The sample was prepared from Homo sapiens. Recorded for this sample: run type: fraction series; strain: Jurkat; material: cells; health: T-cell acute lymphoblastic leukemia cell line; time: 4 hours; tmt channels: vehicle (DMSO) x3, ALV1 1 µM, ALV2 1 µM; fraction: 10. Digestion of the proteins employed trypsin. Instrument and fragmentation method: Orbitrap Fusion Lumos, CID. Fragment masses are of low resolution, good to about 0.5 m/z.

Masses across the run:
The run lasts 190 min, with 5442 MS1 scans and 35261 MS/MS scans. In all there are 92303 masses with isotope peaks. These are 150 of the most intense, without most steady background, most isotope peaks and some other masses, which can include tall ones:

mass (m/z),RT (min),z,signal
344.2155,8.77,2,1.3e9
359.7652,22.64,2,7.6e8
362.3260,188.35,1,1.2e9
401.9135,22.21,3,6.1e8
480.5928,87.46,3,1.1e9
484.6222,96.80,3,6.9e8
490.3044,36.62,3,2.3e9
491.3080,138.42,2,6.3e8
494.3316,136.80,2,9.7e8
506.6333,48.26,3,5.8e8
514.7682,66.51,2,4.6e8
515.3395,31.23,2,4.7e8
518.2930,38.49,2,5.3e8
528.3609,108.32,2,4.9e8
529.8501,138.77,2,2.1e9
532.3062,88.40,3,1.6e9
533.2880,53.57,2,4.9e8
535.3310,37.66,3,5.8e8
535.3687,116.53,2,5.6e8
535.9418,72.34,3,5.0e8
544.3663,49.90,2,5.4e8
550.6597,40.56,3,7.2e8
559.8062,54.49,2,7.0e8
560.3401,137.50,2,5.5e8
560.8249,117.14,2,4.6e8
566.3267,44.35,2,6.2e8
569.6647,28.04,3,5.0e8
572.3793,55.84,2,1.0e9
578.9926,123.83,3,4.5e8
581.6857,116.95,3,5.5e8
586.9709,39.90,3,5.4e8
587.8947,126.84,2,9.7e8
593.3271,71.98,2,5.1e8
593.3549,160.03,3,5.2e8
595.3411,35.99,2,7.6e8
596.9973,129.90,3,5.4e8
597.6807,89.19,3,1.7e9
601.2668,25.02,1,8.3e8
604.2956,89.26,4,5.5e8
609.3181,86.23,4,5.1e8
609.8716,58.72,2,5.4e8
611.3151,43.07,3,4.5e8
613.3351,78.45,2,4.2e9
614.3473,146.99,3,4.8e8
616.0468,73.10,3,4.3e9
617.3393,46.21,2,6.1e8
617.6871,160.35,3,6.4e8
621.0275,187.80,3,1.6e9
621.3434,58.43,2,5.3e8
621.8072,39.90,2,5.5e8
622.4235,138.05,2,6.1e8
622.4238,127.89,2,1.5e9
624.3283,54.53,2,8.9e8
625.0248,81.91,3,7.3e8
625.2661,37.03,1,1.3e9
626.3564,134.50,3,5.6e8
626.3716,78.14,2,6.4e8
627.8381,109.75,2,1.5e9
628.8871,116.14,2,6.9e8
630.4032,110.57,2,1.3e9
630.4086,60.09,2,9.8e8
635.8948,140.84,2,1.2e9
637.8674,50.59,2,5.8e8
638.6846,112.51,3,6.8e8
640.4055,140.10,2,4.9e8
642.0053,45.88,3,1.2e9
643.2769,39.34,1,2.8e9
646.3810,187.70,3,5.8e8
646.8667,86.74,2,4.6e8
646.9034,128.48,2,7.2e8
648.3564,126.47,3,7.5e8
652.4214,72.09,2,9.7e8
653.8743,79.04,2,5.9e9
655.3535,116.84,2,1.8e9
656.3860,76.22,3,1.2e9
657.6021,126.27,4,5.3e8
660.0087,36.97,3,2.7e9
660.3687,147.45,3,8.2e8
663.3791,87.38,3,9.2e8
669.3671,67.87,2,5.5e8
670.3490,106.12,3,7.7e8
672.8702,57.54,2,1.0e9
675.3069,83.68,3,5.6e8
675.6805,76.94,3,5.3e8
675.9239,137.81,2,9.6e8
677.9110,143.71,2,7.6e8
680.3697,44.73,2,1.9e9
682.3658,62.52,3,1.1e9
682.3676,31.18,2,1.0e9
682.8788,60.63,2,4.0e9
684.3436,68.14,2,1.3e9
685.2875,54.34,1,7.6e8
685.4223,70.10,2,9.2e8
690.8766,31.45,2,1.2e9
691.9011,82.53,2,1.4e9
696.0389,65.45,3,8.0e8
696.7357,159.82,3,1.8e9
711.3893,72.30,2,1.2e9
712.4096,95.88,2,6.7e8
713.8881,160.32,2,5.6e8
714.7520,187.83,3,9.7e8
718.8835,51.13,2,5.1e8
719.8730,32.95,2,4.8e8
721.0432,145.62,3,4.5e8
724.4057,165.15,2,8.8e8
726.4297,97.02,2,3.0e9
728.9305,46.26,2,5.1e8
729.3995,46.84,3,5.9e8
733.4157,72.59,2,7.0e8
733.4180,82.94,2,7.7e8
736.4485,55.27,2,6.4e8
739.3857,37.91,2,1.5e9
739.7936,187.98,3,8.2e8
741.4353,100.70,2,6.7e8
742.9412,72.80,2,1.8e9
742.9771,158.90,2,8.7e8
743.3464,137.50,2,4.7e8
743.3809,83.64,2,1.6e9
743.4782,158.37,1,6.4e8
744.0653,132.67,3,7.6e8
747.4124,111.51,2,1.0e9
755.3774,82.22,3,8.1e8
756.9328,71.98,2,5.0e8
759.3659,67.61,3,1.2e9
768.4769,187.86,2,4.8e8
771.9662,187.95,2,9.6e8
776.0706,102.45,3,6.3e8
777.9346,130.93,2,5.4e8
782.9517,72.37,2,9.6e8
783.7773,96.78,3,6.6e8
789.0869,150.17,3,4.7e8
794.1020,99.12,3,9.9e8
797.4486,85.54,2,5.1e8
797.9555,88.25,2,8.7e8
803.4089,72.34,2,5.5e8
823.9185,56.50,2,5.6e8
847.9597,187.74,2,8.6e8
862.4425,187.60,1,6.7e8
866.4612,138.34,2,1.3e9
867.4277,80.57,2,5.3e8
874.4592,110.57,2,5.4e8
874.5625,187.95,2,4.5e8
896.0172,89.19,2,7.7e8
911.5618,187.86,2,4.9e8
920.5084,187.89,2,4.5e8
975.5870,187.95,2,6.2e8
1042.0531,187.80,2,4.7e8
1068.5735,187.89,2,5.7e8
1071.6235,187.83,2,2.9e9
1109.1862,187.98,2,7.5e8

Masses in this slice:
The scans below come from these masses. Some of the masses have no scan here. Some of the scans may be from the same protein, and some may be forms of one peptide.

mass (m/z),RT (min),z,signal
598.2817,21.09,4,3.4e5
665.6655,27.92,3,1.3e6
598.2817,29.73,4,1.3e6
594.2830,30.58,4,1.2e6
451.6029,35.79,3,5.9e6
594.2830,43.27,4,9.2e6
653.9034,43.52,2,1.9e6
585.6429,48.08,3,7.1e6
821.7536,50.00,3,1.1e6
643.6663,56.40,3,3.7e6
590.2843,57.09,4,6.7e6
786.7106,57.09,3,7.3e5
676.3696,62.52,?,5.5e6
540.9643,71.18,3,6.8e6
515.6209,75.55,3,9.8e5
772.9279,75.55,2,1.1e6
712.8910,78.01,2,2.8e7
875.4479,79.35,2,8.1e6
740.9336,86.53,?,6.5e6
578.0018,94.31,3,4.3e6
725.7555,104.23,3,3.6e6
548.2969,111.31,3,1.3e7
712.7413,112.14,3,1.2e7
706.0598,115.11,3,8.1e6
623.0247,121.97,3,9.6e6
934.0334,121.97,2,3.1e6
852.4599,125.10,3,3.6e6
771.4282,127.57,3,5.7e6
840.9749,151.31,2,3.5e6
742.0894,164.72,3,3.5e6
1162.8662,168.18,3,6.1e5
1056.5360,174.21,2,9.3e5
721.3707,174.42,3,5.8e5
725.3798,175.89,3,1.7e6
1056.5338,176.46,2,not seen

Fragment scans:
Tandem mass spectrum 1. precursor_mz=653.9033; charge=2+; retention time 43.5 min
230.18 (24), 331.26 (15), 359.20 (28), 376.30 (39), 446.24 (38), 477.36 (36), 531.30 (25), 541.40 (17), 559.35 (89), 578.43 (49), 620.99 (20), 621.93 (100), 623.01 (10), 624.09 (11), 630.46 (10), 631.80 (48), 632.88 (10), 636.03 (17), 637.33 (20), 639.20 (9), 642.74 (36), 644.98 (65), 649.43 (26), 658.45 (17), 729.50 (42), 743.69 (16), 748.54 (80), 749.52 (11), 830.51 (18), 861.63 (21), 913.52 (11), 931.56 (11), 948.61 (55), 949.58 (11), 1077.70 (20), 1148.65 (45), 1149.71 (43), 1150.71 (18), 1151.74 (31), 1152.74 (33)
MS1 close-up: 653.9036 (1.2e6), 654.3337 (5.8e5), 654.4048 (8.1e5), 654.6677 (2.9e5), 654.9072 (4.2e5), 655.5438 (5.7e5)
Matched peaks:
mz,ion
376.30,y(1)
477.36,y(2)
578.43,y(3)
649.43,y(4)
748.54,y(5)
861.63,y(6)
948.61,y(7)
359.20,b(1)
446.24,b(2)
559.35,b(3)
658.45,b(4)
729.50,b(5)
830.51,b(6)
931.56,b(7)
541.40,b(3)-H2O
913.52,b(7)-H2O
331.26,a(1)
531.30,a(3)
630.46,a(4)
644.98,parent-H2O(2+)
749.52,y(5)+i
949.58,y(7)+i
Candidate sequences: {"[TMT6plex]-ESIVATTK[TMT6plex]": "99%"}

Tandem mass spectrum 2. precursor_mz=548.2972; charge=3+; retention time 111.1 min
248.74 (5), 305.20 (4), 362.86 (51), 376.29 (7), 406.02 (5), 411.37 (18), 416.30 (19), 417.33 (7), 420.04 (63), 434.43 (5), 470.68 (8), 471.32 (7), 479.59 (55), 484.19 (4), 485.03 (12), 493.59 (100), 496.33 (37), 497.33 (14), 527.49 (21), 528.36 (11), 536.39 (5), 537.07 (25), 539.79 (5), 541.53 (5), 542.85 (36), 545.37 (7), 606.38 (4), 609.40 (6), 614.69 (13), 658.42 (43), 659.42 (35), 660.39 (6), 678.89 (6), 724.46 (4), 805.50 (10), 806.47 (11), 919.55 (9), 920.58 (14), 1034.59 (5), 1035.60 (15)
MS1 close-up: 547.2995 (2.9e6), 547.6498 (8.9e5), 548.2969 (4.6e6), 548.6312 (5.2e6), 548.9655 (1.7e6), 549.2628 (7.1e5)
Matched peaks:
mz,ion
416.30,y(3)
545.37,y(4)
658.42,y(5)
805.50,y(6)
919.55,y(7)
1034.59,y(8)
496.33,b(2)
248.74,b(2)(2+)
609.40,b(3)
305.20,b(3)(2+)
724.46,b(4)
362.86,b(4)(2+)
420.04,b(5)(2+)
493.59,b(6)(2+)
614.69,b(8)(2+)
417.33,y(3)+i
497.33,b(2)+i
Candidate sequences: {"[TMT6plex]-EHIDNFLEQLR": "99%"}

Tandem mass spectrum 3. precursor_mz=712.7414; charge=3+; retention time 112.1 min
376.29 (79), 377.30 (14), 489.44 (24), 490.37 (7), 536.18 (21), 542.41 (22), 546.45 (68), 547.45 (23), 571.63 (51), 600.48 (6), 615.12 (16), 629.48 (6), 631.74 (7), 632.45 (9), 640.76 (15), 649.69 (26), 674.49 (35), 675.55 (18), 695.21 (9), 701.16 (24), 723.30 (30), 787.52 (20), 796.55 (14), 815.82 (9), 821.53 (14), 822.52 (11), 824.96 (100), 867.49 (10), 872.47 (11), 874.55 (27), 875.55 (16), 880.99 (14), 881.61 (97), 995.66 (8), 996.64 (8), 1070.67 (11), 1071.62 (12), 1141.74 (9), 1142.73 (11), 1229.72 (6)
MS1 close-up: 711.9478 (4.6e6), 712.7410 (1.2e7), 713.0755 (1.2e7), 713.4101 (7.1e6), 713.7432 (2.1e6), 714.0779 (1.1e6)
Matched peaks:
mz,ion
376.29,y(1)
489.44,y(2)
546.45,y(3)
674.49,y(4)
821.53,y(5)
995.66,y(7)
631.74,y(10)(2+)
542.41,b(3)
629.48,b(4)
787.52,b(6)
874.55,b(7)
1070.67,b(9)
536.18,b(9)(2+)
1141.74,b(10)
571.63,b(10)(2+)
615.12,b(11)(2+)
880.99,b(16)(2+)
649.69,b(12)-H2O(2+)
377.30,y(1)+i
490.37,y(2)+i
547.45,y(3)+i
875.55,b(7)+i
Candidate sequences: {"[TMT6plex]-QAISGTSPVASSFQGIK[TMT6plex]": "99%"}

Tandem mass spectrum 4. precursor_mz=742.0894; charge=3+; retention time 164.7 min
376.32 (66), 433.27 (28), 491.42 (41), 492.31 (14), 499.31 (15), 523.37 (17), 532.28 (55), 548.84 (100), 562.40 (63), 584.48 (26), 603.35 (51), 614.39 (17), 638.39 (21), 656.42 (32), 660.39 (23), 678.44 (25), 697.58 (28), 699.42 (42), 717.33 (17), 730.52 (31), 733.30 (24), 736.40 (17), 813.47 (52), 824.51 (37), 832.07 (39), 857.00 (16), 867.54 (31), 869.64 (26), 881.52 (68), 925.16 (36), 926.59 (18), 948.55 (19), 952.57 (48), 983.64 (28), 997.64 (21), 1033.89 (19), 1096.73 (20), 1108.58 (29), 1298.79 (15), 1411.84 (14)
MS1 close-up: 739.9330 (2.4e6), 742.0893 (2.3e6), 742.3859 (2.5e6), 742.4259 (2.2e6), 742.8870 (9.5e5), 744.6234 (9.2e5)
Matched peaks:
mz,ion
376.32,y(1)
491.42,y(2)
562.40,y(3)
699.42,y(4)
813.47,y(5)
926.59,y(6)
997.64,y(7)
499.31,y(7)(2+)
678.44,y(10)(2+)
948.55,y(16)(2+)
584.48,b(4)
697.58,b(5)
869.64,b(7)
983.64,b(8)
1096.73,b(9)
548.84,b(9)(2+)
614.39,b(10)(2+)
1298.79,b(11)
1411.84,b(12)
832.07,b(14)(2+)
867.54,b(15)(2+)
925.16,b(16)(2+)
Candidate sequences: {"[TMT6plex]-VALALGDNLMALNHADK[TMT6plex]": "99%"}

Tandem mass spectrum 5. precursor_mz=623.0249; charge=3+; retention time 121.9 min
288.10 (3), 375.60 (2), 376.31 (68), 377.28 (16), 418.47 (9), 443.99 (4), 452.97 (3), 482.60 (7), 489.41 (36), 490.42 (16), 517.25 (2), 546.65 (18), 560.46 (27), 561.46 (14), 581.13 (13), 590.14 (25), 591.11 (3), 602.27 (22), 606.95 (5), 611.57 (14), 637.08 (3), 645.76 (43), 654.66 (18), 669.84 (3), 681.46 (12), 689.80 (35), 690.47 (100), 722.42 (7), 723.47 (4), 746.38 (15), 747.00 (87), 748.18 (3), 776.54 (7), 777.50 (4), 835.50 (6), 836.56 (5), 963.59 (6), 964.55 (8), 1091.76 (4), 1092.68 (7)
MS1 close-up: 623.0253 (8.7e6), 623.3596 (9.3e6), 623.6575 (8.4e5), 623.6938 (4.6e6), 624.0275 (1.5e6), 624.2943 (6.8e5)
Matched peaks:
mz,ion
376.31,y(1)
489.41,y(2)
560.46,y(3)
776.54,y(5)
452.97,y(6)(2+)
681.46,y(10)(2+)
722.42,b(4)
835.50,b(5)
418.47,b(5)(2+)
963.59,b(6)
1091.76,b(7)
546.65,b(7)(2+)
590.14,b(8)(2+)
654.66,b(9)(2+)
689.80,b(10)(2+)
746.38,b(11)(2+)
443.99,y(6)-H2O(2+)
581.13,b(8)-H2O(2+)
377.28,y(1)+i
490.42,y(2)+i
Candidate sequences: {"[TMT6plex]-YLSELQQSEALK[TMT6plex]": "99%"}

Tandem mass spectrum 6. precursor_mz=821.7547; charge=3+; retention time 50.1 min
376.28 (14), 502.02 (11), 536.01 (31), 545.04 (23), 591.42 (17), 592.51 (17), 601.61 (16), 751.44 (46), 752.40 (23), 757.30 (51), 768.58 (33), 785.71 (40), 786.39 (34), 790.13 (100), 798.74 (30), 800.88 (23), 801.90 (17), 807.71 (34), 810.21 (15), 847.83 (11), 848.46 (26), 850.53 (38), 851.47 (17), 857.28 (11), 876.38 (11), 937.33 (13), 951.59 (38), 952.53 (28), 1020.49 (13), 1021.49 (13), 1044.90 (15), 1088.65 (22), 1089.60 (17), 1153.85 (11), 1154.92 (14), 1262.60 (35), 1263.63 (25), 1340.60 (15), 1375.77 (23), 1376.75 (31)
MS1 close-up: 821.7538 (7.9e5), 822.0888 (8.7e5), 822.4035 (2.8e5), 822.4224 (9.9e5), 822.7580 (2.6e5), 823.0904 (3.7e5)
Matched peaks:
mz,ion
376.28,y(1)
591.42,y(3)
751.44,y(4)
850.53,y(5)
951.59,y(6)
1088.65,y(7)
545.04,y(7)(2+)
601.61,y(8)(2+)
876.38,b(6)
1020.49,b(8)
1262.60,b(10)
1375.77,b(11)
757.30,b(12)(2+)
807.71,b(13)(2+)
857.28,b(14)(2+)
937.33,b(15)(2+)
798.74,b(13)-H2O(2+)
1044.90,b(17)(2+) or y(17)-NH3(2+)
752.40,y(4)+i
851.47,y(5)+i
952.53,y(6)+i
1089.60,y(7)+i
1263.63,b(10)+i
Candidate sequences: {"[TMT6plex]-ETEASESGLEIHTVC[Carbamidomethyl]SQK[TMT6plex]": "99%"}

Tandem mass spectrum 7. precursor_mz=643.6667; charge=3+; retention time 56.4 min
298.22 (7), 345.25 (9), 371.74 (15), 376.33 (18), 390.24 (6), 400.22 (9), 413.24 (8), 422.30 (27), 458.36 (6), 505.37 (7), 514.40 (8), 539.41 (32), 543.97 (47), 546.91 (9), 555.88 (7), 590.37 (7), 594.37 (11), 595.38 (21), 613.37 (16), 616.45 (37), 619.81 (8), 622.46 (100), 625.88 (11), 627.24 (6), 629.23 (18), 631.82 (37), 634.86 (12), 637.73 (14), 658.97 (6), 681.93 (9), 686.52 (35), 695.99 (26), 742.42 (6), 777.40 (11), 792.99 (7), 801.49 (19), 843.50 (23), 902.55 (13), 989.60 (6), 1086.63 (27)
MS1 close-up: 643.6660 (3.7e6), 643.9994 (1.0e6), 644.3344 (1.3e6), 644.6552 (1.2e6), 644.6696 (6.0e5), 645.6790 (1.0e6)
Matched peaks:
mz,ion
376.33,y(1)
539.41,y(2)
686.52,y(3)
801.49,y(4)
902.55,y(5)
989.60,y(6)
1086.63,y(7)
543.97,y(7)(2+)
594.37,y(8)(2+)
792.99,y(11)(2+)
345.25,b(1)
458.36,b(2)
595.38,b(3)
298.22,b(3)(2+)
742.42,b(4)
371.74,b(4)(2+)
843.50,b(5)
422.30,b(5)(2+)
514.40,b(7)(2+)
622.46,b(9)(2+)
695.99,b(10)(2+)
777.40,b(11)(2+)
658.97,y(9)-H2O(2+)
505.37,b(7)-H2O(2+)
555.88,b(8)-H2O(2+)
613.37,b(9)-H2O(2+)
637.73,parent-H2O(3+)
Candidate sequences: {"[TMT6plex]-DIHM[Oxidation]TPSTDFYK[TMT6plex]": "99%"}

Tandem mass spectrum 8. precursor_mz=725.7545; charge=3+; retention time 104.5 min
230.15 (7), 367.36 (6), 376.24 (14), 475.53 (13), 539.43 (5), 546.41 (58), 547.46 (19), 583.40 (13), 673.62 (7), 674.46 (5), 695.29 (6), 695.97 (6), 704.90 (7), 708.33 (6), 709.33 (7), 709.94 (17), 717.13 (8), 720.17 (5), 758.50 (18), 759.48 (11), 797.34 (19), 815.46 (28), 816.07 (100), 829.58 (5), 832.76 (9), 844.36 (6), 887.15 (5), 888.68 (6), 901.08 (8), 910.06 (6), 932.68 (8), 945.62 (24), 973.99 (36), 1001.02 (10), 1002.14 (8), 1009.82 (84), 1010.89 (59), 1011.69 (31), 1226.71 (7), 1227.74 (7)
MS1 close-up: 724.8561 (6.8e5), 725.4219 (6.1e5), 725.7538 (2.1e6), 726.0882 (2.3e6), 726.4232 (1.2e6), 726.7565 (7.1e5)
Matched peaks:
mz,ion
376.24,y(1)
546.41,y(3)
758.50,y(5)
829.58,y(6)
1226.71,y(10)
797.34,y(13)(2+)
832.76,y(14)(2+)
583.40,b(4)
475.53,b(7)(2+)
709.33,b(12)(2+)
815.46,b(14)(2+)
932.68,b(7)-NH3
547.46,y(3)+i
759.48,y(5)+i
Candidate sequences: {"[TMT6plex]-GPQAPLRPGGWAPDGLK[TMT6plex]": "95%"}

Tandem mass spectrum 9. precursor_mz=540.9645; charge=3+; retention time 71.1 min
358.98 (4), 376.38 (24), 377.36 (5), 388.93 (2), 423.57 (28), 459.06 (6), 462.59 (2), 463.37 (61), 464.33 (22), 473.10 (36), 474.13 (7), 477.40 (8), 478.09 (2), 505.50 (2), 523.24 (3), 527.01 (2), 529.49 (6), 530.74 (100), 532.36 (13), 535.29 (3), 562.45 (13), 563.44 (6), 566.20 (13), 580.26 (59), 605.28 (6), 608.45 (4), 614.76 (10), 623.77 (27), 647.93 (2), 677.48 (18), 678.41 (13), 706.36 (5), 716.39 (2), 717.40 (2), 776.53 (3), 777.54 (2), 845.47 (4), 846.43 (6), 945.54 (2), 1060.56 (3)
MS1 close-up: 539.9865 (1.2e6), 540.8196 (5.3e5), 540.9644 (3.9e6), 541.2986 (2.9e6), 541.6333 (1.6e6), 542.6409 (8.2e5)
Matched peaks:
mz,ion
376.38,y(1)
463.37,y(2)
562.45,y(3)
677.48,y(4)
776.53,y(5)
388.93,y(5)(2+)
716.39,b(3)
358.98,b(3)(2+)
845.47,b(4)
423.57,b(4)(2+)
473.10,b(5)(2+)
530.74,b(6)(2+)
580.26,b(7)(2+)
623.77,b(8)(2+)
614.76,b(8)-H2O(2+) or b(8)-NH3(2+)
377.36,y(1)+i
464.33,y(2)+i
563.44,y(3)+i
Candidate sequences: {"[TMT6plex]-HYWEVDVSK[TMT6plex]": "99%"}

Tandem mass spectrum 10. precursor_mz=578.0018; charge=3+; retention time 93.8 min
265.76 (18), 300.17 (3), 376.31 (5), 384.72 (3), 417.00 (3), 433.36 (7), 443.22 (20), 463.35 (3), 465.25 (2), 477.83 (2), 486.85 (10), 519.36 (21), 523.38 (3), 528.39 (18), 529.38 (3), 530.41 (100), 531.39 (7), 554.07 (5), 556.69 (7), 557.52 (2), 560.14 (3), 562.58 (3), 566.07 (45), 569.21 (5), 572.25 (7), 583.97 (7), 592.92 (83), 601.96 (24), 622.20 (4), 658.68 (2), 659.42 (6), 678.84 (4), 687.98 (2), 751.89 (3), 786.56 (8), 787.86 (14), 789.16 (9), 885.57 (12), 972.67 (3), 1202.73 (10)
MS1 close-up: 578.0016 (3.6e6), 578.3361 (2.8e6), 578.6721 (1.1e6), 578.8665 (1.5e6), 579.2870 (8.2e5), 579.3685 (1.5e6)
Matched peaks:
mz,ion
376.31,y(1)
433.36,y(2)
530.41,y(3)
265.76,y(3)(2+)
659.42,y(4)
786.56,b(6)
885.57,b(7)
443.22,b(7)(2+)
972.67,b(8)
486.85,b(8)(2+)
1202.73,b(10)
601.96,b(10)(2+)
678.84,b(12)(2+)
477.83,b(8)-H2O(2+)
528.39,b(9)-H2O(2+)
592.92,b(10)-H2O(2+)
531.39,y(3)+i
Candidate sequences: {"[TMT6plex]-LGDISAVSTEPGK[TMT6plex]": "99%"}

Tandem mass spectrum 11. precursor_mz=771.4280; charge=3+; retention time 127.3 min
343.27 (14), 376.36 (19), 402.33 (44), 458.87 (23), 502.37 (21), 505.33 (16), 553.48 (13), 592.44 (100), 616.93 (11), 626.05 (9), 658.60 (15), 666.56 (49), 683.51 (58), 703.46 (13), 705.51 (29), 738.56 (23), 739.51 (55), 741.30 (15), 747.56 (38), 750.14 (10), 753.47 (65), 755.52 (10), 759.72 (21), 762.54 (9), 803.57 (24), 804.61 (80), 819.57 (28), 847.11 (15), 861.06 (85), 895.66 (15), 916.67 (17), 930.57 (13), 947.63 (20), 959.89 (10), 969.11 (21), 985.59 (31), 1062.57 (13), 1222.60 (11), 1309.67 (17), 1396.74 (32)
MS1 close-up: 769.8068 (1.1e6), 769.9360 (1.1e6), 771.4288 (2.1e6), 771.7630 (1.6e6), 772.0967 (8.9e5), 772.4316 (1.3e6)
Matched peaks:
mz,ion
376.36,y(1)
505.33,y(2)
592.44,y(3)
705.51,y(4)
819.57,y(5)
947.63,y(6)
1062.57,y(7)
1222.60,y(8)
1309.67,y(9)
1396.74,y(10)
755.52,y(11)(2+)
985.59,y(15)(2+)
343.27,b(1)
553.48,b(3)
666.56,b(4)
803.57,b(5)
402.33,b(5)(2+)
916.67,b(6)
458.87,b(6)(2+)
502.37,b(7)(2+)
626.05,b(9)(2+)
683.51,b(10)(2+)
747.56,b(11)(2+)
804.61,b(12)(2+)
861.06,b(13)(2+)
969.11,b(15)(2+)
930.57,y(6)-NH3
616.93,b(9)-H2O(2+)
738.56,b(11)-H2O(2+)
895.66,b(14)-H2O(2+)
Candidate sequences: {"[TMT6plex]-IPLLHISSC[Carbamidomethyl]DQNISEK[TMT6plex]": "99%"}

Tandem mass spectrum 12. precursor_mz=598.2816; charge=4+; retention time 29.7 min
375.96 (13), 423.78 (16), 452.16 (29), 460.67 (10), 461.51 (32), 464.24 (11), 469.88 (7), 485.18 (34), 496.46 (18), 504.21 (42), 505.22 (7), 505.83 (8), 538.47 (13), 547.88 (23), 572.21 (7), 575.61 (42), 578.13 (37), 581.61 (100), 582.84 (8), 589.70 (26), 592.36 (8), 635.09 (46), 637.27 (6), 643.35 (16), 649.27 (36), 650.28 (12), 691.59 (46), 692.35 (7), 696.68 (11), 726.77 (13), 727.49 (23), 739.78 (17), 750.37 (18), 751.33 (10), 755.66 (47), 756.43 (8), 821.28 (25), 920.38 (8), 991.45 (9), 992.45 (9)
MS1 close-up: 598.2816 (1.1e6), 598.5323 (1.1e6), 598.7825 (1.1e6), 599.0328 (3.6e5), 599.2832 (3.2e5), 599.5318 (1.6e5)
Matched peaks:
mz,ion
464.24,y(3)
592.36,y(4)
649.27,y(5)
750.37,y(6)
375.96,y(6)(2+)
469.88,y(8)(2+)
635.09,b(9)(2+)
423.78,b(9)(3+)
691.59,b(10)(2+)
461.51,b(10)(3+)
726.77,b(11)(2+)
485.18,b(11)(3+)
755.66,b(12)(2+)
504.21,b(12)(3+)
821.28,b(13)(2+)
547.88,b(13)(3+)
581.61,b(14)(3+)
643.35,b(16)(3+)
992.45,y(9)-NH3
496.46,y(9)-H2O(2+)
920.38,y(8)-H2O or y(16)-H2O(2+)
650.28,y(5)+i
751.33,y(6)+i
Candidate sequences: {"[TMT6plex]-GVM[Oxidation]M[Oxidation]HHSNLIAGMTGQC[Carbamidomethyl]ER": "99%"}

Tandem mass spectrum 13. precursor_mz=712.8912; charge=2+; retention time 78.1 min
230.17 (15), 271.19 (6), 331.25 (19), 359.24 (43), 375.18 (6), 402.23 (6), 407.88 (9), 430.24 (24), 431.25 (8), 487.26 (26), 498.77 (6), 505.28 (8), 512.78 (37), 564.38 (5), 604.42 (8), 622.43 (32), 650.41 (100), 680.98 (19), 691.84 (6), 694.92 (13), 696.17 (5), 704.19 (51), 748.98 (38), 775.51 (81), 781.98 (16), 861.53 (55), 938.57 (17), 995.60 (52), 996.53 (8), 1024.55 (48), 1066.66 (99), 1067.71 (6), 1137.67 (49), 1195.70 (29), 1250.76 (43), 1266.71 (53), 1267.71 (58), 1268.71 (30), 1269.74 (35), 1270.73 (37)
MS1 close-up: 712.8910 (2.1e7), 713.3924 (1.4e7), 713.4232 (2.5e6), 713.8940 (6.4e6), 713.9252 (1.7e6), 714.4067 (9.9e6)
Matched peaks:
mz,ion
564.38,y(4)
775.51,y(6)
938.57,y(7)
995.60,y(8)
498.77,y(8)(2+)
1066.66,y(9)
359.24,b(1)
430.24,b(2)
487.26,b(3)
650.41,b(4)
861.53,b(6)
1024.55,b(7)
1137.67,b(8)
1250.76,b(9)
271.19,y(2)-NH3
331.25,a(1)
402.23,a(2)
622.43,a(4)
704.19,parent-H2O(2+)
431.25,b(2)+i
996.53,y(8)+i
1067.71,y(9)+i
Candidate sequences: {"[TMT6plex]-EAGYPNYLIR": "99%"}

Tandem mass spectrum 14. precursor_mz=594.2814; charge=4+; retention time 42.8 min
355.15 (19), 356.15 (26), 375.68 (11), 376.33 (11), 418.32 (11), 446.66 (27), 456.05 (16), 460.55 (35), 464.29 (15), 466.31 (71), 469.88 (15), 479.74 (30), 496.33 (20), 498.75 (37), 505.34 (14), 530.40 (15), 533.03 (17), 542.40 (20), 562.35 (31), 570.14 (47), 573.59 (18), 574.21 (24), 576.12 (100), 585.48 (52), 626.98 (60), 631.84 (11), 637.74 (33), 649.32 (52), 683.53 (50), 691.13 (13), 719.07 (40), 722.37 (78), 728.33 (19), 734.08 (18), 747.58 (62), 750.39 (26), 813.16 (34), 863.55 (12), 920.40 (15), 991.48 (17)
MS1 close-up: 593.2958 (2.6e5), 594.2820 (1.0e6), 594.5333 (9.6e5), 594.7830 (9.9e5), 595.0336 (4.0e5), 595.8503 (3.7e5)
Against scan 12, this peptide measures about 16.00 Da lighter. Recurring here: that scan's y(3), y(5), y(6) and y(6)(2+). Moved by the same mass, divided by the ion's charge: scan 12's b(9)(2+) to 626.98, b(9)(3+) to 418.32, b(10)(2+) to 683.53, b(10)(3+) to 456.05, b(11)(3+) to 479.74.
Matched peaks:
mz,ion
464.29,y(3)
649.32,y(5)
750.39,y(6)
375.68,y(6)(2+)
626.98,b(9)(2+)
418.32,b(9)(3+)
683.53,b(10)(2+)
456.05,b(10)(3+)
479.74,b(11)(3+)
747.58,b(12)(2+)
498.75,b(12)(3+)
813.16,b(13)(2+)
542.40,b(13)(3+)
863.55,b(14)(2+)
576.12,b(14)(3+)
637.74,b(16)(3+)
574.21,y(4)-H2O
496.33,y(9)-H2O(2+)
469.88,b(6)(2+) or y(8)(2+)
505.34,y(9)(2+) or a(3)
719.07,y(13)(2+) or b(11)(2+)
920.40,b(6)-H2O or y(8)-H2O
Candidate sequences: {"[TMT6plex]-GVM[Oxidation]MHHSNLIAGMTGQC[Carbamidomethyl]ER": "55%", "[TMT6plex]-GVMM[Oxidation]HHSNLIAGMTGQC[Carbamidomethyl]ER": "45%"}

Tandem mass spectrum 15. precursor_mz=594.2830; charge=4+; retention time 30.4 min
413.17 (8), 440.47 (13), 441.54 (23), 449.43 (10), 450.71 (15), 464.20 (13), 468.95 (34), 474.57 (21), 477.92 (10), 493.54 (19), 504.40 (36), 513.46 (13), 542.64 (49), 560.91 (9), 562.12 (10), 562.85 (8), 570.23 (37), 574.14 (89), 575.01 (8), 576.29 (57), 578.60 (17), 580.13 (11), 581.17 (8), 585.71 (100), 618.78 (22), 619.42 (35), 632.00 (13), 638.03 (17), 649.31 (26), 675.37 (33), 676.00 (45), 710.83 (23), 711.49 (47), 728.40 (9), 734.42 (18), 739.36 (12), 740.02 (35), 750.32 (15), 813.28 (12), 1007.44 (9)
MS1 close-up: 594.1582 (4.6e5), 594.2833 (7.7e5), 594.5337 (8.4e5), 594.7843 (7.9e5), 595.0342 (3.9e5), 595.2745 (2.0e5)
Against scan 12, the neutral mass is about 15.99 Da lighter. The peaks in common include scan 12's y(3), y(5) and y(6). Moved by the same mass, divided by the ion's charge: that scan's b(13)(2+) to 813.28, b(13)(3+) to 542.64.
Matched peaks:
mz,ion
464.20,y(3)
649.31,y(5)
750.32,y(6)
449.43,y(7)(2+)
477.92,y(8)(2+)
513.46,y(9)(2+)
570.23,y(10)(2+)
618.78,b(9)(2+)
413.17,b(9)(3+)
675.37,b(10)(2+)
450.71,b(10)(3+)
710.83,b(11)(2+)
474.57,b(11)(3+)
739.36,b(12)(2+)
493.54,b(12)(3+)
813.28,b(13)(2+)
542.64,b(13)(3+)
560.91,y(10)-H2O(2+)
576.29,b(14)(3+) or y(15)(3+)
Candidate sequences: {"[TMT6plex]-GVMMHHSNLIAGM[Oxidation]TGQC[Carbamidomethyl]ER": "98%"}

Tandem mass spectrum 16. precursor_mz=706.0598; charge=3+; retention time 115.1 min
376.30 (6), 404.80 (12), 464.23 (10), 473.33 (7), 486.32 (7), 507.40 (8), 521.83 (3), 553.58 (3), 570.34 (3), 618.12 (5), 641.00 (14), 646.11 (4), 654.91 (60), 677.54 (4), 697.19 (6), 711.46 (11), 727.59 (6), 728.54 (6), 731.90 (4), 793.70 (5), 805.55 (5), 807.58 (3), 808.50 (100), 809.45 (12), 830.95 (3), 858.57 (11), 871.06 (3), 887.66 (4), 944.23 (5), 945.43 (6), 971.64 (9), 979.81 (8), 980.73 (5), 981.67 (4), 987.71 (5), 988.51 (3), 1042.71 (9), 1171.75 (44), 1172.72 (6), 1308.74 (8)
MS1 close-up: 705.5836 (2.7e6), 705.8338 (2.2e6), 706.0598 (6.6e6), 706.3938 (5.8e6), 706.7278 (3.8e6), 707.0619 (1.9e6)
Matched peaks:
mz,ion
376.30,y(1)
507.40,y(2)
711.46,y(4)
808.50,y(5)
404.80,y(5)(2+)
945.43,y(6)
473.33,y(6)(2+)
830.95,y(13)(2+)
887.66,y(14)(2+)
570.34,b(3)
858.57,b(6)
971.64,b(7)
486.32,b(7)(2+)
1042.71,b(8)
521.83,b(8)(2+)
1171.75,b(9)
1308.74,b(10)
654.91,b(10)(2+)
731.90,b(12)(2+)
805.55,b(13)(2+)
871.06,b(14)(2+)
809.45,y(5)+i
1172.72,b(9)+i
Candidate sequences: {"[TMT6plex]-LLNSSNIAEHPGFMK[TMT6plex]": "99%"}

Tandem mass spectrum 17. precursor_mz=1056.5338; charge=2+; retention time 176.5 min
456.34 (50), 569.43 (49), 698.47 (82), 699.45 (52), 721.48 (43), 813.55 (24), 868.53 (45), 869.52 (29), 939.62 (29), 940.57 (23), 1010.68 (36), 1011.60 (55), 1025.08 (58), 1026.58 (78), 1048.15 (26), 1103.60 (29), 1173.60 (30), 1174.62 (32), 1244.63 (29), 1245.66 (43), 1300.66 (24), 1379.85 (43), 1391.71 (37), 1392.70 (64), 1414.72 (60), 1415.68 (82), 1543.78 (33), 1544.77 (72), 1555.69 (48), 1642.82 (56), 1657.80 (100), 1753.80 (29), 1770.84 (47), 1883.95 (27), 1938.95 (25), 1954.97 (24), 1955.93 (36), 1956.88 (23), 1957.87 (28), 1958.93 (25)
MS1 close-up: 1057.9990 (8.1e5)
Matched peaks:
mz,ion
456.34,y(4)
569.43,y(5)
698.47,y(6)
813.55,y(7)
1173.60,y(10)
1244.63,y(11)
1391.71,y(12)
721.48,b(4)
868.53,b(5)
939.62,b(6)
1010.68,b(7)
1414.72,b(10)
1543.78,b(11)
1753.80,b(13)
869.52,b(5)+i
Candidate sequences: {"[TMT6plex]-LQSYFAAC[Carbamidomethyl]EDEIPAIR": "99%"}

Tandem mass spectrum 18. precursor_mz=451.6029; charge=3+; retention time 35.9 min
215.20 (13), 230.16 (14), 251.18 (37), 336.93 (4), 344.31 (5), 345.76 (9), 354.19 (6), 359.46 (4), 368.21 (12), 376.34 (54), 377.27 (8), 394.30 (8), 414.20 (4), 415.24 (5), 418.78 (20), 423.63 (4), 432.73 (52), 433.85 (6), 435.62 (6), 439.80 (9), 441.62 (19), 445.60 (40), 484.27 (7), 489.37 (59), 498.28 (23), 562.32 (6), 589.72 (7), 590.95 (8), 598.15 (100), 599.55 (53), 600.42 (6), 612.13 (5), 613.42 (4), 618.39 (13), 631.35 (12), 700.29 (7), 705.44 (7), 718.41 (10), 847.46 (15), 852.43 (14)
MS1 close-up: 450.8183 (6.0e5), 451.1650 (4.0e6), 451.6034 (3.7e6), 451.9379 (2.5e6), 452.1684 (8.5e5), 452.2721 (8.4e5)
Matched peaks:
mz,ion
376.34,y(1)
489.37,y(2)
618.39,y(3)
705.44,y(4)
852.43,y(5)
251.18,b(2)(2+)
368.21,b(4)(2+)
432.73,b(5)(2+)
344.31,y(4)-H2O(2+)
631.35,b(3)-NH3
718.41,b(4)-NH3
847.46,b(5)-NH3
445.60,parent-H2O(3+)
377.27,y(1)+i
Candidate sequences: {"[TMT6plex]-RDFSEIK[TMT6plex]": "99%"}

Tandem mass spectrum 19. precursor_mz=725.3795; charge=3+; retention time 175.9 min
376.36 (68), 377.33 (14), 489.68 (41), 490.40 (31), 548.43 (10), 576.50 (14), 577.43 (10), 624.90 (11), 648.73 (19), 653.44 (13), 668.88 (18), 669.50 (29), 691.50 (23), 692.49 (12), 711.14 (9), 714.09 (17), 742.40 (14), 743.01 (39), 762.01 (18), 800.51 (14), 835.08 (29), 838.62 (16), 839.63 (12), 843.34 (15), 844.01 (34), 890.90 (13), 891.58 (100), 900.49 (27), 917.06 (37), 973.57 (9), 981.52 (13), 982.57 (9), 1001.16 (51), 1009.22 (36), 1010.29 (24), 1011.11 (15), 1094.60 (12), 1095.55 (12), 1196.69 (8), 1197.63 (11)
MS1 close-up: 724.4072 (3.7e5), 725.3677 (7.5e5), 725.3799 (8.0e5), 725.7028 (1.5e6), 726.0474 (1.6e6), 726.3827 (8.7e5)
Matched peaks:
mz,ion
376.36,y(1)
576.50,y(3)
691.50,y(4)
838.62,y(5)
981.52,b(6)
1094.60,b(7)
668.88,b(9)(2+)
742.40,b(10)(2+)
843.34,b(12)(2+)
377.33,y(1)+i
692.49,y(4)+i
982.57,b(6)+i
Candidate sequences: {"[TMT6plex]-MTDFEQLNQFDSIK[TMT6plex]": "99%"}

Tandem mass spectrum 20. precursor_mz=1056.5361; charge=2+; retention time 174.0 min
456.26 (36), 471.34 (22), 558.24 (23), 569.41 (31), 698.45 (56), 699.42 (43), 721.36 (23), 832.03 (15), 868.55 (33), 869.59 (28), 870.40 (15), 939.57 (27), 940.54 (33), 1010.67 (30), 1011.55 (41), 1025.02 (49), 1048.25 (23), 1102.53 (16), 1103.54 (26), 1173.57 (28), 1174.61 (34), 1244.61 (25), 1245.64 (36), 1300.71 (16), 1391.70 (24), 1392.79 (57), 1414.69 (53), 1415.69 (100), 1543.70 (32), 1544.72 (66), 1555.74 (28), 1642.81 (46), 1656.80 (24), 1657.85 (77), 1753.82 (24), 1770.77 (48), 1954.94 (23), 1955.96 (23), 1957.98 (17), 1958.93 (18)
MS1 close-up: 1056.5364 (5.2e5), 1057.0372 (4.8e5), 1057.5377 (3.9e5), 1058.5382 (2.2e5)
Same precursor as scan 17, but 2 min earlier. Recurring here: that scan's b(11), b(13), y(4), y(5), y(6), y(10), y(11) and y(12).
Matched peaks:
mz,ion
456.26,y(4)
569.41,y(5)
698.45,y(6)
1102.53,y(9)
1173.57,y(10)
1244.61,y(11)
1391.70,y(12)
471.34,b(2)
558.24,b(3)
721.36,b(4)
868.55,b(5)
939.57,b(6)
1010.67,b(7)
1414.69,b(10)
1543.70,b(11)
1656.80,b(12)
1753.82,b(13)
Candidate sequences: {"[TMT6plex]-LQSYFAAC[Carbamidomethyl]EDEIPAIR": "99%"}

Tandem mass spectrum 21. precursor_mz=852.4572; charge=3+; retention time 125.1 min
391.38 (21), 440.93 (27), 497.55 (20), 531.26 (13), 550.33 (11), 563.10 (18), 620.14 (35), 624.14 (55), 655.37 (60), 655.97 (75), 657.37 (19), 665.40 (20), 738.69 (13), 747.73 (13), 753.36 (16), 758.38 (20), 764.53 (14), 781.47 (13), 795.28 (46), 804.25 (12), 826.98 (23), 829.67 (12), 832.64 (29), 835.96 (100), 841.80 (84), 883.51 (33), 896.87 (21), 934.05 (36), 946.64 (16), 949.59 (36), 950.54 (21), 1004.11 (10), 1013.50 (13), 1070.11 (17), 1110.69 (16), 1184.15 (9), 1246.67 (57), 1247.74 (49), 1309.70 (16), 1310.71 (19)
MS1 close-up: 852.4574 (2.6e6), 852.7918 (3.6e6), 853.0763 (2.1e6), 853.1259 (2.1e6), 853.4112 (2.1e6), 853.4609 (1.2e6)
Matched peaks:
mz,ion
550.33,y(3)
665.40,y(4)
764.53,y(5)
949.59,y(7)
1246.67,y(10)
624.14,y(10)(2+)
1013.50,y(17)(2+)
531.26,b(3)
781.47,b(5)
391.38,b(5)(2+)
440.93,b(6)(2+)
497.55,b(7)(2+)
563.10,b(8)(2+)
620.14,b(9)(2+)
1309.70,b(10)
655.37,b(10)(2+)
747.73,b(12)(2+)
804.25,b(13)(2+)
832.64,b(14)(2+)
896.87,b(15)(2+)
829.67,y(14)-H2O(2+)
738.69,b(12)-H2O(2+)
753.36,a(5)
950.54,y(7)+i
1247.74,y(10)+i
Candidate sequences: {"[TMT6plex]-DADLHVIMNAPSIGQVDSSK[TMT6plex]": "99%"}

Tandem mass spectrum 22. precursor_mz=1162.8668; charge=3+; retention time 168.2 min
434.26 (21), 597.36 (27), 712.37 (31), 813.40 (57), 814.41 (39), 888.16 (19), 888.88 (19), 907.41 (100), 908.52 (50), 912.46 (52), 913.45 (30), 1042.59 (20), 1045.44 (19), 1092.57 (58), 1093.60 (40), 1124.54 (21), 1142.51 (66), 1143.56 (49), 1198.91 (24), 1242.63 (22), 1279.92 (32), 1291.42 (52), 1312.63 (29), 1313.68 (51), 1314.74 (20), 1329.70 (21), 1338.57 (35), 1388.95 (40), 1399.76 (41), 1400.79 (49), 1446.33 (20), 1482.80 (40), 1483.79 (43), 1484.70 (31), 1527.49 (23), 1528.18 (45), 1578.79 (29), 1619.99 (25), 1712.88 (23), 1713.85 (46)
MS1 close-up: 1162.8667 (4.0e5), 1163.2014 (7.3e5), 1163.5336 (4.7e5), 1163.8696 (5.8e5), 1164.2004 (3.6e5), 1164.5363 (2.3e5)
Matched peaks:
mz,ion
434.26,y(4)
597.36,y(5)
712.37,y(6)
813.40,y(7)
912.46,y(8)
1142.51,y(10)
1399.76,y(13)
888.16,y(17)(2+)
907.41,b(5)
1092.57,b(7)
1312.63,b(9)
1482.80,b(11)
1712.88,b(13)
1527.49,b(26)(2+)
1124.54,y(10)-H2O
814.41,y(7)+i
908.52,b(5)+i
913.45,y(8)+i
1093.60,b(7)+i
1143.56,y(10)+i
1483.79,b(11)+i
Candidate sequences: {"[TMT6plex]-FC[Carbamidomethyl]C[Carbamidomethyl]PIGQGYGLTESC[Carbamidomethyl]GAGTVTEVTDYTTGR": "90%"}

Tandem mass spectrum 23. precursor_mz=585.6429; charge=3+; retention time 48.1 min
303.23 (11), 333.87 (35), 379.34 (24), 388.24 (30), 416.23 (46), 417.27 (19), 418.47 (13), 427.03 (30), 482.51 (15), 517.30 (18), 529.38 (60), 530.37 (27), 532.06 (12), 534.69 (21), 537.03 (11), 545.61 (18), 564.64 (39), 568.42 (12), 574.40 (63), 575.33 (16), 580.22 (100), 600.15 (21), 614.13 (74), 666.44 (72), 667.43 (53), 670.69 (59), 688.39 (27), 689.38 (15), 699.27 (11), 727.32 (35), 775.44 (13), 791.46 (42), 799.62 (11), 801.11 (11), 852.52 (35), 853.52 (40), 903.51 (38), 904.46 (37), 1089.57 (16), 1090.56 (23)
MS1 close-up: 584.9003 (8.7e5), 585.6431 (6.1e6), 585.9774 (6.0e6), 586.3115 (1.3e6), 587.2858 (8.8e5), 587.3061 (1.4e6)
Matched peaks:
mz,ion
303.23,y(2)
416.23,y(3)
529.38,y(4)
666.44,y(5)
333.87,y(5)(2+)
852.52,y(6)
427.03,y(6)(2+)
534.69,y(8)(2+)
699.27,y(12)(2+)
517.30,b(3)
574.40,b(4)
688.39,b(5)
775.44,b(6)
388.24,b(6)(2+)
903.51,b(7)
1089.57,b(8)
545.61,b(8)(2+)
614.13,b(9)(2+)
670.69,b(10)(2+)
727.32,b(11)(2+)
379.34,b(6)-H2O(2+)
530.37,y(4)+i
575.33,b(4)+i
689.38,b(5)+i
Candidate sequences: {"[TMT6plex]-ESAGNSQWHLLQR": "99%"}

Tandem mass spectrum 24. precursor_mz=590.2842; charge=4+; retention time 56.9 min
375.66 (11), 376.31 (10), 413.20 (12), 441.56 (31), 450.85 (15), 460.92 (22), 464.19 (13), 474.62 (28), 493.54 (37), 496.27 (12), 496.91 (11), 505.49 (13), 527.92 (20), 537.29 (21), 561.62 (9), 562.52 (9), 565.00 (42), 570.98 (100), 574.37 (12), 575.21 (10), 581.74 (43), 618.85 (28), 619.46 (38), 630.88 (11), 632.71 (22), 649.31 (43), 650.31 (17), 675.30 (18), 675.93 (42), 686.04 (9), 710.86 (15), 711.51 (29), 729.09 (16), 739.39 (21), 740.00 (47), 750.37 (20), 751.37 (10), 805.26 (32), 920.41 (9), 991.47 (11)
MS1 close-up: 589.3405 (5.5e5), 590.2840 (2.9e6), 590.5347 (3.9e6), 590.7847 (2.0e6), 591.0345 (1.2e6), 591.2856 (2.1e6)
Against scan 15, this peptide measures about 16.00 Da lighter. The peaks in common include that scan's b(10)(3+), b(11)(2+), b(11)(3+), b(12)(2+), b(12)(3+), y(3), y(5) and y(6). Moved by the same mass, divided by the ion's charge: that scan's b(13)(2+) to 805.26, b(13)(3+) to 537.29, y(7)(2+) to 441.56.
Matched peaks:
mz,ion
464.19,y(3)
649.31,y(5)
750.37,y(6)
441.56,y(7)(2+)
413.20,b(9)(3+)
450.85,b(10)(3+)
710.86,b(11)(2+)
474.62,b(11)(3+)
739.39,b(12)(2+)
493.54,b(12)(3+)
805.26,b(13)(2+)
537.29,b(13)(3+)
920.41,y(8)-H2O
505.49,y(9)(2+) or b(7)(2+)
570.98,b(14)(3+) or y(15)(3+)
675.30,y(12)(2+) or b(10)(2+)
991.47,b(7)-H2O or y(9)-H2O
650.31,y(5)+i
751.37,y(6)+i
Candidate sequences: {"[TMT6plex]-GVMMHHSNLIAGMTGQC[Carbamidomethyl]ER": "99%"}

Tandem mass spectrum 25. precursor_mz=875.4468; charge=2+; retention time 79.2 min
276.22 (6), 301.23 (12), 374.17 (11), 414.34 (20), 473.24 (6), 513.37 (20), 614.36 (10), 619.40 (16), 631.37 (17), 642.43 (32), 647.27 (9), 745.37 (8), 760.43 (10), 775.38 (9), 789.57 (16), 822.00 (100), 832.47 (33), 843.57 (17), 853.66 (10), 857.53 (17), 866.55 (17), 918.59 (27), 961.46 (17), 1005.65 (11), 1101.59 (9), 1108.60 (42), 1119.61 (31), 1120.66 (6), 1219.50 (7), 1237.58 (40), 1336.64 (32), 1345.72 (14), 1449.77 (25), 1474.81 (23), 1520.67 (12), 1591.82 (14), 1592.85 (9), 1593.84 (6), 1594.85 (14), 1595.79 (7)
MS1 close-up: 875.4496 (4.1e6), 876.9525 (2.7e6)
Matched peaks:
mz,ion
276.22,y(2)
631.37,y(5)
745.37,y(6)
832.47,y(7)
961.46,y(8)
1108.60,y(9)
1237.58,y(10)
619.40,y(10)(2+)
1336.64,y(11)
1449.77,y(12)
301.23,b(1)
414.34,b(2)
513.37,b(3)
642.43,b(4)
789.57,b(5)
918.59,b(6)
1005.65,b(7)
1119.61,b(8)
1345.72,b(10)
1474.81,b(11)
1219.50,y(10)-H2O
1101.59,b(8)-H2O
614.36,y(5)-NH3 or a(4)
866.55,parent-H2O(2+)
1120.66,b(8)+i
Candidate sequences: {"[TMT6plex]-ALVEFESNPEETR": "99%"}

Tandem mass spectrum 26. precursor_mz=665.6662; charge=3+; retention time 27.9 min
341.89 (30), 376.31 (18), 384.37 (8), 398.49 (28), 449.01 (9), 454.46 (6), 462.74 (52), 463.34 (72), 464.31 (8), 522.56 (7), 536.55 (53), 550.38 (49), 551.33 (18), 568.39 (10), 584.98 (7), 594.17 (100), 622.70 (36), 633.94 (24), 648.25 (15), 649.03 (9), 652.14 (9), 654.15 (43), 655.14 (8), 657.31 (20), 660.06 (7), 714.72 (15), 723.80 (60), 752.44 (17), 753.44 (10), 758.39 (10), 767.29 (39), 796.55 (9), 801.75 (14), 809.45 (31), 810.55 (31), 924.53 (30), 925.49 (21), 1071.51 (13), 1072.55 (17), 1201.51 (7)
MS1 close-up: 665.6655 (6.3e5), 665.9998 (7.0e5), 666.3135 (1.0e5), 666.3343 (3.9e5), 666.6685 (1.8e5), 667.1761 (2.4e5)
Matched peaks:
mz,ion
376.31,y(1)
463.34,y(2)
550.38,y(3)
752.44,y(5)
809.45,y(6)
522.56,y(12)(3+)
568.39,b(3)
341.89,b(4)(2+)
398.49,b(5)(2+)
594.17,b(8)(2+)
622.70,b(9)(2+)
723.80,b(11)(2+)
767.29,b(12)(2+)
584.98,b(8)-H2O(2+)
462.74,y(7)(2+) or b(6)(2+)
536.55,b(7)(2+) or y(8)(2+)
714.72,y(11)(2+) or b(11)-H2O(2+)
924.53,b(6) or y(7)
1071.51,y(8) or b(7)
660.06,parent-H2O(3+)
464.31,y(2)+i
753.44,y(5)+i
Candidate sequences: {"[TMT6plex]-NSHNLEFDGSDSSK[TMT6plex]": "99%"}

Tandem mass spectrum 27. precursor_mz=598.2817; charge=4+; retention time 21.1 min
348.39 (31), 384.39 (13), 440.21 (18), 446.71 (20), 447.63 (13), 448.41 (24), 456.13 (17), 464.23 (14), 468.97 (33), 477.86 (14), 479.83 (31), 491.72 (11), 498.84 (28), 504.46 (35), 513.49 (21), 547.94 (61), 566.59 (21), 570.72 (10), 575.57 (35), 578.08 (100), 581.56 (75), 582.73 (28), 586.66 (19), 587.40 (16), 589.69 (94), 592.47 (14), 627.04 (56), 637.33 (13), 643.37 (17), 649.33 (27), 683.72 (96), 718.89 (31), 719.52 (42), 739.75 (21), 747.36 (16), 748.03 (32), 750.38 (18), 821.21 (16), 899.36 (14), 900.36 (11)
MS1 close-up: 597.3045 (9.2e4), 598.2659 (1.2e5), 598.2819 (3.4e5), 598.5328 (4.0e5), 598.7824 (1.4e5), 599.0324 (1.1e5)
Same precursor as scan 12, but 9 min earlier. A modification may sit on another residue here, which would move the fragments between the two sites. Recurring here: scan 12's b(13)(2+), b(13)(3+), b(14)(3+), y(3), y(4), y(5) and y(6).
Matched peaks:
mz,ion
464.23,y(3)
592.47,y(4)
649.33,y(5)
750.38,y(6)
477.86,y(8)(2+)
627.04,b(9)(2+)
456.13,b(10)(3+)
718.89,b(11)(2+)
479.83,b(11)(3+)
747.36,b(12)(2+)
498.84,b(12)(3+)
821.21,b(13)(2+)
547.94,b(13)(3+)
581.56,b(14)(3+)
513.49,y(9)(2+) or b(7)(2+)
683.72,b(10)(2+) or y(12)(2+)
Candidate sequences: {"[TMT6plex]-GVMM[Oxidation]HHSNLIAGM[Oxidation]TGQC[Carbamidomethyl]ER": "55%", "[TMT6plex]-GVM[Oxidation]MHHSNLIAGM[Oxidation]TGQC[Carbamidomethyl]ER": "40%"}

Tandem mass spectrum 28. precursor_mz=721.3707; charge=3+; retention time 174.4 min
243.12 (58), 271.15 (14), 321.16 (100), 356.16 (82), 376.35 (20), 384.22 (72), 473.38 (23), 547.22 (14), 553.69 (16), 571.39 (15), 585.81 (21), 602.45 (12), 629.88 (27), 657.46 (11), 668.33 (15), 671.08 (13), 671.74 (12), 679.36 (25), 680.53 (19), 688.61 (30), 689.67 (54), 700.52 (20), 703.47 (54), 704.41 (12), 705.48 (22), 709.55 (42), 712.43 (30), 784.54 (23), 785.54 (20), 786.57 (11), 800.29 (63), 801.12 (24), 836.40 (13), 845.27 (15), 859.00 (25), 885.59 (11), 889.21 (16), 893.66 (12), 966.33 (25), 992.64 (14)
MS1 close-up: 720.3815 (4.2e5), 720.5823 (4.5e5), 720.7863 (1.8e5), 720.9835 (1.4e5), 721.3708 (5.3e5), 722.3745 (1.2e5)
Matched peaks: no ion series assigned
Candidate sequences: no confident match

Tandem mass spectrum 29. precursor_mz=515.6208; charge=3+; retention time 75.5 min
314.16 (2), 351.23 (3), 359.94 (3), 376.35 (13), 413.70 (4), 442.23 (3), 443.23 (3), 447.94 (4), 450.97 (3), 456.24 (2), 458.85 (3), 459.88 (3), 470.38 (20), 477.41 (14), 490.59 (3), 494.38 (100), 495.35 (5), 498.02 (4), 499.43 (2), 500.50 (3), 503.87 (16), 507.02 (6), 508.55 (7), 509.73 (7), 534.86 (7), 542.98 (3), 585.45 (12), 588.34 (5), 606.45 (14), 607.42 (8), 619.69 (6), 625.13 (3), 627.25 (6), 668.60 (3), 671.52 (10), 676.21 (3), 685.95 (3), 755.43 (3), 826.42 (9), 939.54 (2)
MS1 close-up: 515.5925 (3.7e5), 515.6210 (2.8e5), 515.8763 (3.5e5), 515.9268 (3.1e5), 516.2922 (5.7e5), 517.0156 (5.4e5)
Matched peaks:
mz,ion
376.35,y(1)
477.41,y(2)
606.45,y(3)
314.16,b(3)
755.43,b(7)
826.42,b(8)
939.54,b(9)
470.38,b(9)(2+)
534.86,b(10)(2+)
585.45,b(11)(2+)
671.52,y(10)-H2O(2+)
Candidate sequences: {"NAQEALQAIETK[TMT6plex]": "99%"}

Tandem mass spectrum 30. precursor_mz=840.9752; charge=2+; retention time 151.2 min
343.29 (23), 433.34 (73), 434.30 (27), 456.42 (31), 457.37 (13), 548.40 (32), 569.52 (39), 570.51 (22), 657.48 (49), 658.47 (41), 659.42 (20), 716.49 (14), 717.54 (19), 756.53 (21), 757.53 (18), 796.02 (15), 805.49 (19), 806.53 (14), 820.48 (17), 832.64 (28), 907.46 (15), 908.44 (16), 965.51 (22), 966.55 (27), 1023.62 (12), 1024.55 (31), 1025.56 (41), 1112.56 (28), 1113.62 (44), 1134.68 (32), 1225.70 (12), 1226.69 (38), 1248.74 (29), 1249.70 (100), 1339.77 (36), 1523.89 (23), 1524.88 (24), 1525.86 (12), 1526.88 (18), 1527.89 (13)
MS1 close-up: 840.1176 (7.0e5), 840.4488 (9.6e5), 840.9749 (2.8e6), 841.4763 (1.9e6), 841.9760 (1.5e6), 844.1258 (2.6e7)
Matched peaks:
mz,ion
433.34,y(2)
548.40,y(3)
805.49,y(5)
965.51,y(6)
1112.56,y(7)
1225.70,y(8)
343.29,b(1)
456.42,b(2)
569.52,b(3)
716.49,b(4)
1248.74,b(8)
434.30,y(2)+i
457.37,b(2)+i
Candidate sequences: {"[TMT6plex]-LLLFC[Carbamidomethyl]QEDGK[TMT6plex]": "99%"}

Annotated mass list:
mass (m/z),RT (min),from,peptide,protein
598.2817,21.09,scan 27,[TMT6plex]-GVMM[Oxidation]HHSNLIAGM[Oxidation]TGQC[Carbamidomethyl]ER (site uncertain),ACSL4
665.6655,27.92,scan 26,[TMT6plex]-NSHNLEFDGSDSSK[TMT6plex],BRCA2
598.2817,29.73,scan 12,[TMT6plex]-GVM[Oxidation]M[Oxidation]HHSNLIAGMTGQC[Carbamidomethyl]ER,ACSL4
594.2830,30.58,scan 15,[TMT6plex]-GVMMHHSNLIAGM[Oxidation]TGQC[Carbamidomethyl]ER,ACSL4
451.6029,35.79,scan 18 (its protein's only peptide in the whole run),[TMT6plex]-RDFSEIK[TMT6plex],TTF2 (rests on one peptide)
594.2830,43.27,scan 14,[TMT6plex]-GVM[Oxidation]MHHSNLIAGMTGQC[Carbamidomethyl]ER (site uncertain),ACSL4
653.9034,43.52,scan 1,[TMT6plex]-ESIVATTK[TMT6plex],MIS18BP1
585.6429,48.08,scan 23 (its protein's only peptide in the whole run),[TMT6plex]-ESAGNSQWHLLQR,GGA3 (rests on one peptide)
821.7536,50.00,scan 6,[TMT6plex]-ETEASESGLEIHTVC[Carbamidomethyl]SQK[TMT6plex],BRCA2
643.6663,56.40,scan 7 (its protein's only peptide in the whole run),[TMT6plex]-DIHM[Oxidation]TPSTDFYK[TMT6plex],SEC24A (rests on one peptide)
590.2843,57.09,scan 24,[TMT6plex]-GVMMHHSNLIAGMTGQC[Carbamidomethyl]ER,ACSL4
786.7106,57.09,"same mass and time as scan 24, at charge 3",[TMT6plex]-GVMMHHSNLIAGMTGQC[Carbamidomethyl]ER,ACSL4
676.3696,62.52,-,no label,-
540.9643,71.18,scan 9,[TMT6plex]-HYWEVDVSK[TMT6plex],TRIM5 (or a close relative)
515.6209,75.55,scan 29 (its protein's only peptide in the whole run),NAQEALQAIETK[TMT6plex],XPOT (rests on one peptide)
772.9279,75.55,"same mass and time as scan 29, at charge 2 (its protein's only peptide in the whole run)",NAQEALQAIETK[TMT6plex],XPOT (rests on one peptide)
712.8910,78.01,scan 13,[TMT6plex]-EAGYPNYLIR,MIS18BP1
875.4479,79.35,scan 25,[TMT6plex]-ALVEFESNPEETR,CCDC86
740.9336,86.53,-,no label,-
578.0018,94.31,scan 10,[TMT6plex]-LGDISAVSTEPGK[TMT6plex],PLEKHM2
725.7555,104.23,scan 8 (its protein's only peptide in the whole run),[TMT6plex]-GPQAPLRPGGWAPDGLK[TMT6plex],EPOP (rests on one peptide)
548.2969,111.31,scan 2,[TMT6plex]-EHIDNFLEQLR,MIS18BP1
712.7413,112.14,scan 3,[TMT6plex]-QAISGTSPVASSFQGIK[TMT6plex],BRCA2
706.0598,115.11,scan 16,[TMT6plex]-LLNSSNIAEHPGFMK[TMT6plex],CNOT10
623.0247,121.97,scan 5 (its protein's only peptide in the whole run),[TMT6plex]-YLSELQQSEALK[TMT6plex],CEP128 (rests on one peptide)
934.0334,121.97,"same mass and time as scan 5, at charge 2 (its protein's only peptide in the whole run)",[TMT6plex]-YLSELQQSEALK[TMT6plex],CEP128 (rests on one peptide)
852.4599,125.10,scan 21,[TMT6plex]-DADLHVIMNAPSIGQVDSSK[TMT6plex],BRCA2
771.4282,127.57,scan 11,[TMT6plex]-IPLLHISSC[Carbamidomethyl]DQNISEK[TMT6plex],BRCA2
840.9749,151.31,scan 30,[TMT6plex]-LLLFC[Carbamidomethyl]QEDGK[TMT6plex],TRIM5
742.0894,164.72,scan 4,[TMT6plex]-VALALGDNLMALNHADK[TMT6plex],CNOT10
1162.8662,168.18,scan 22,[TMT6plex]-FC[Carbamidomethyl]C[Carbamidomethyl]PIGQGYGLTESC[Carbamidomethyl]GAGTVTEVTDYTTGR,ACSL4
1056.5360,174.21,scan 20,[TMT6plex]-LQSYFAAC[Carbamidomethyl]EDEIPAIR,PLEKHM2
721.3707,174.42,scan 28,no label,-
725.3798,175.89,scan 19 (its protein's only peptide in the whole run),[TMT6plex]-MTDFEQLNQFDSIK[TMT6plex],CHD9 (rests on one peptide)
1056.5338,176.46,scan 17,[TMT6plex]-LQSYFAAC[Carbamidomethyl]EDEIPAIR,PLEKHM2

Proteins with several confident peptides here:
- Scans 1, 2 and 13: 3 peptides of Mis18-binding protein 1 (MIS18BP1, Q6P0N0). These scans cover residues 255-262, 448-457 and 469-479 of its 1132 residues.
- Scans 3, 6, 11, 21 and 26: 5 peptides of Breast cancer type 2 susceptibility protein (BRCA2, P51587). These scans cover residues 411-426, 486-502, 532-549, 1161-1180 and 1330-1343 of its 3418 residues.
- Scans 4 and 16: 2 peptides of CCR4-NOT transcription complex subunit 10 (CNOT10, Q9H9A5). These scans cover residues 272-286 and 542-558 of its 744 residues.
- Scans 9 and 30: 2 peptides of Tripartite motif-containing protein 5 (TRIM5, Q9C035). These scans cover residues 102-111 and 359-367 of its 493 residues. 1 of the peptides could also come from a close relative.
- Scans 10, 17 and 20: 2 peptides of Pleckstrin homology domain-containing family M member 2 (PLEKHM2, Q8IWE5). These scans cover residues 21-36 and 918-930 of its 1019 residues.
- Scans 12, 14, 15, 22, 24 and 27: 2 peptides of Long-chain-fatty-acid--CoA ligase 4 (ACSL4, O60488). These scans cover residues 287-305 and 458-487 of its 711 residues.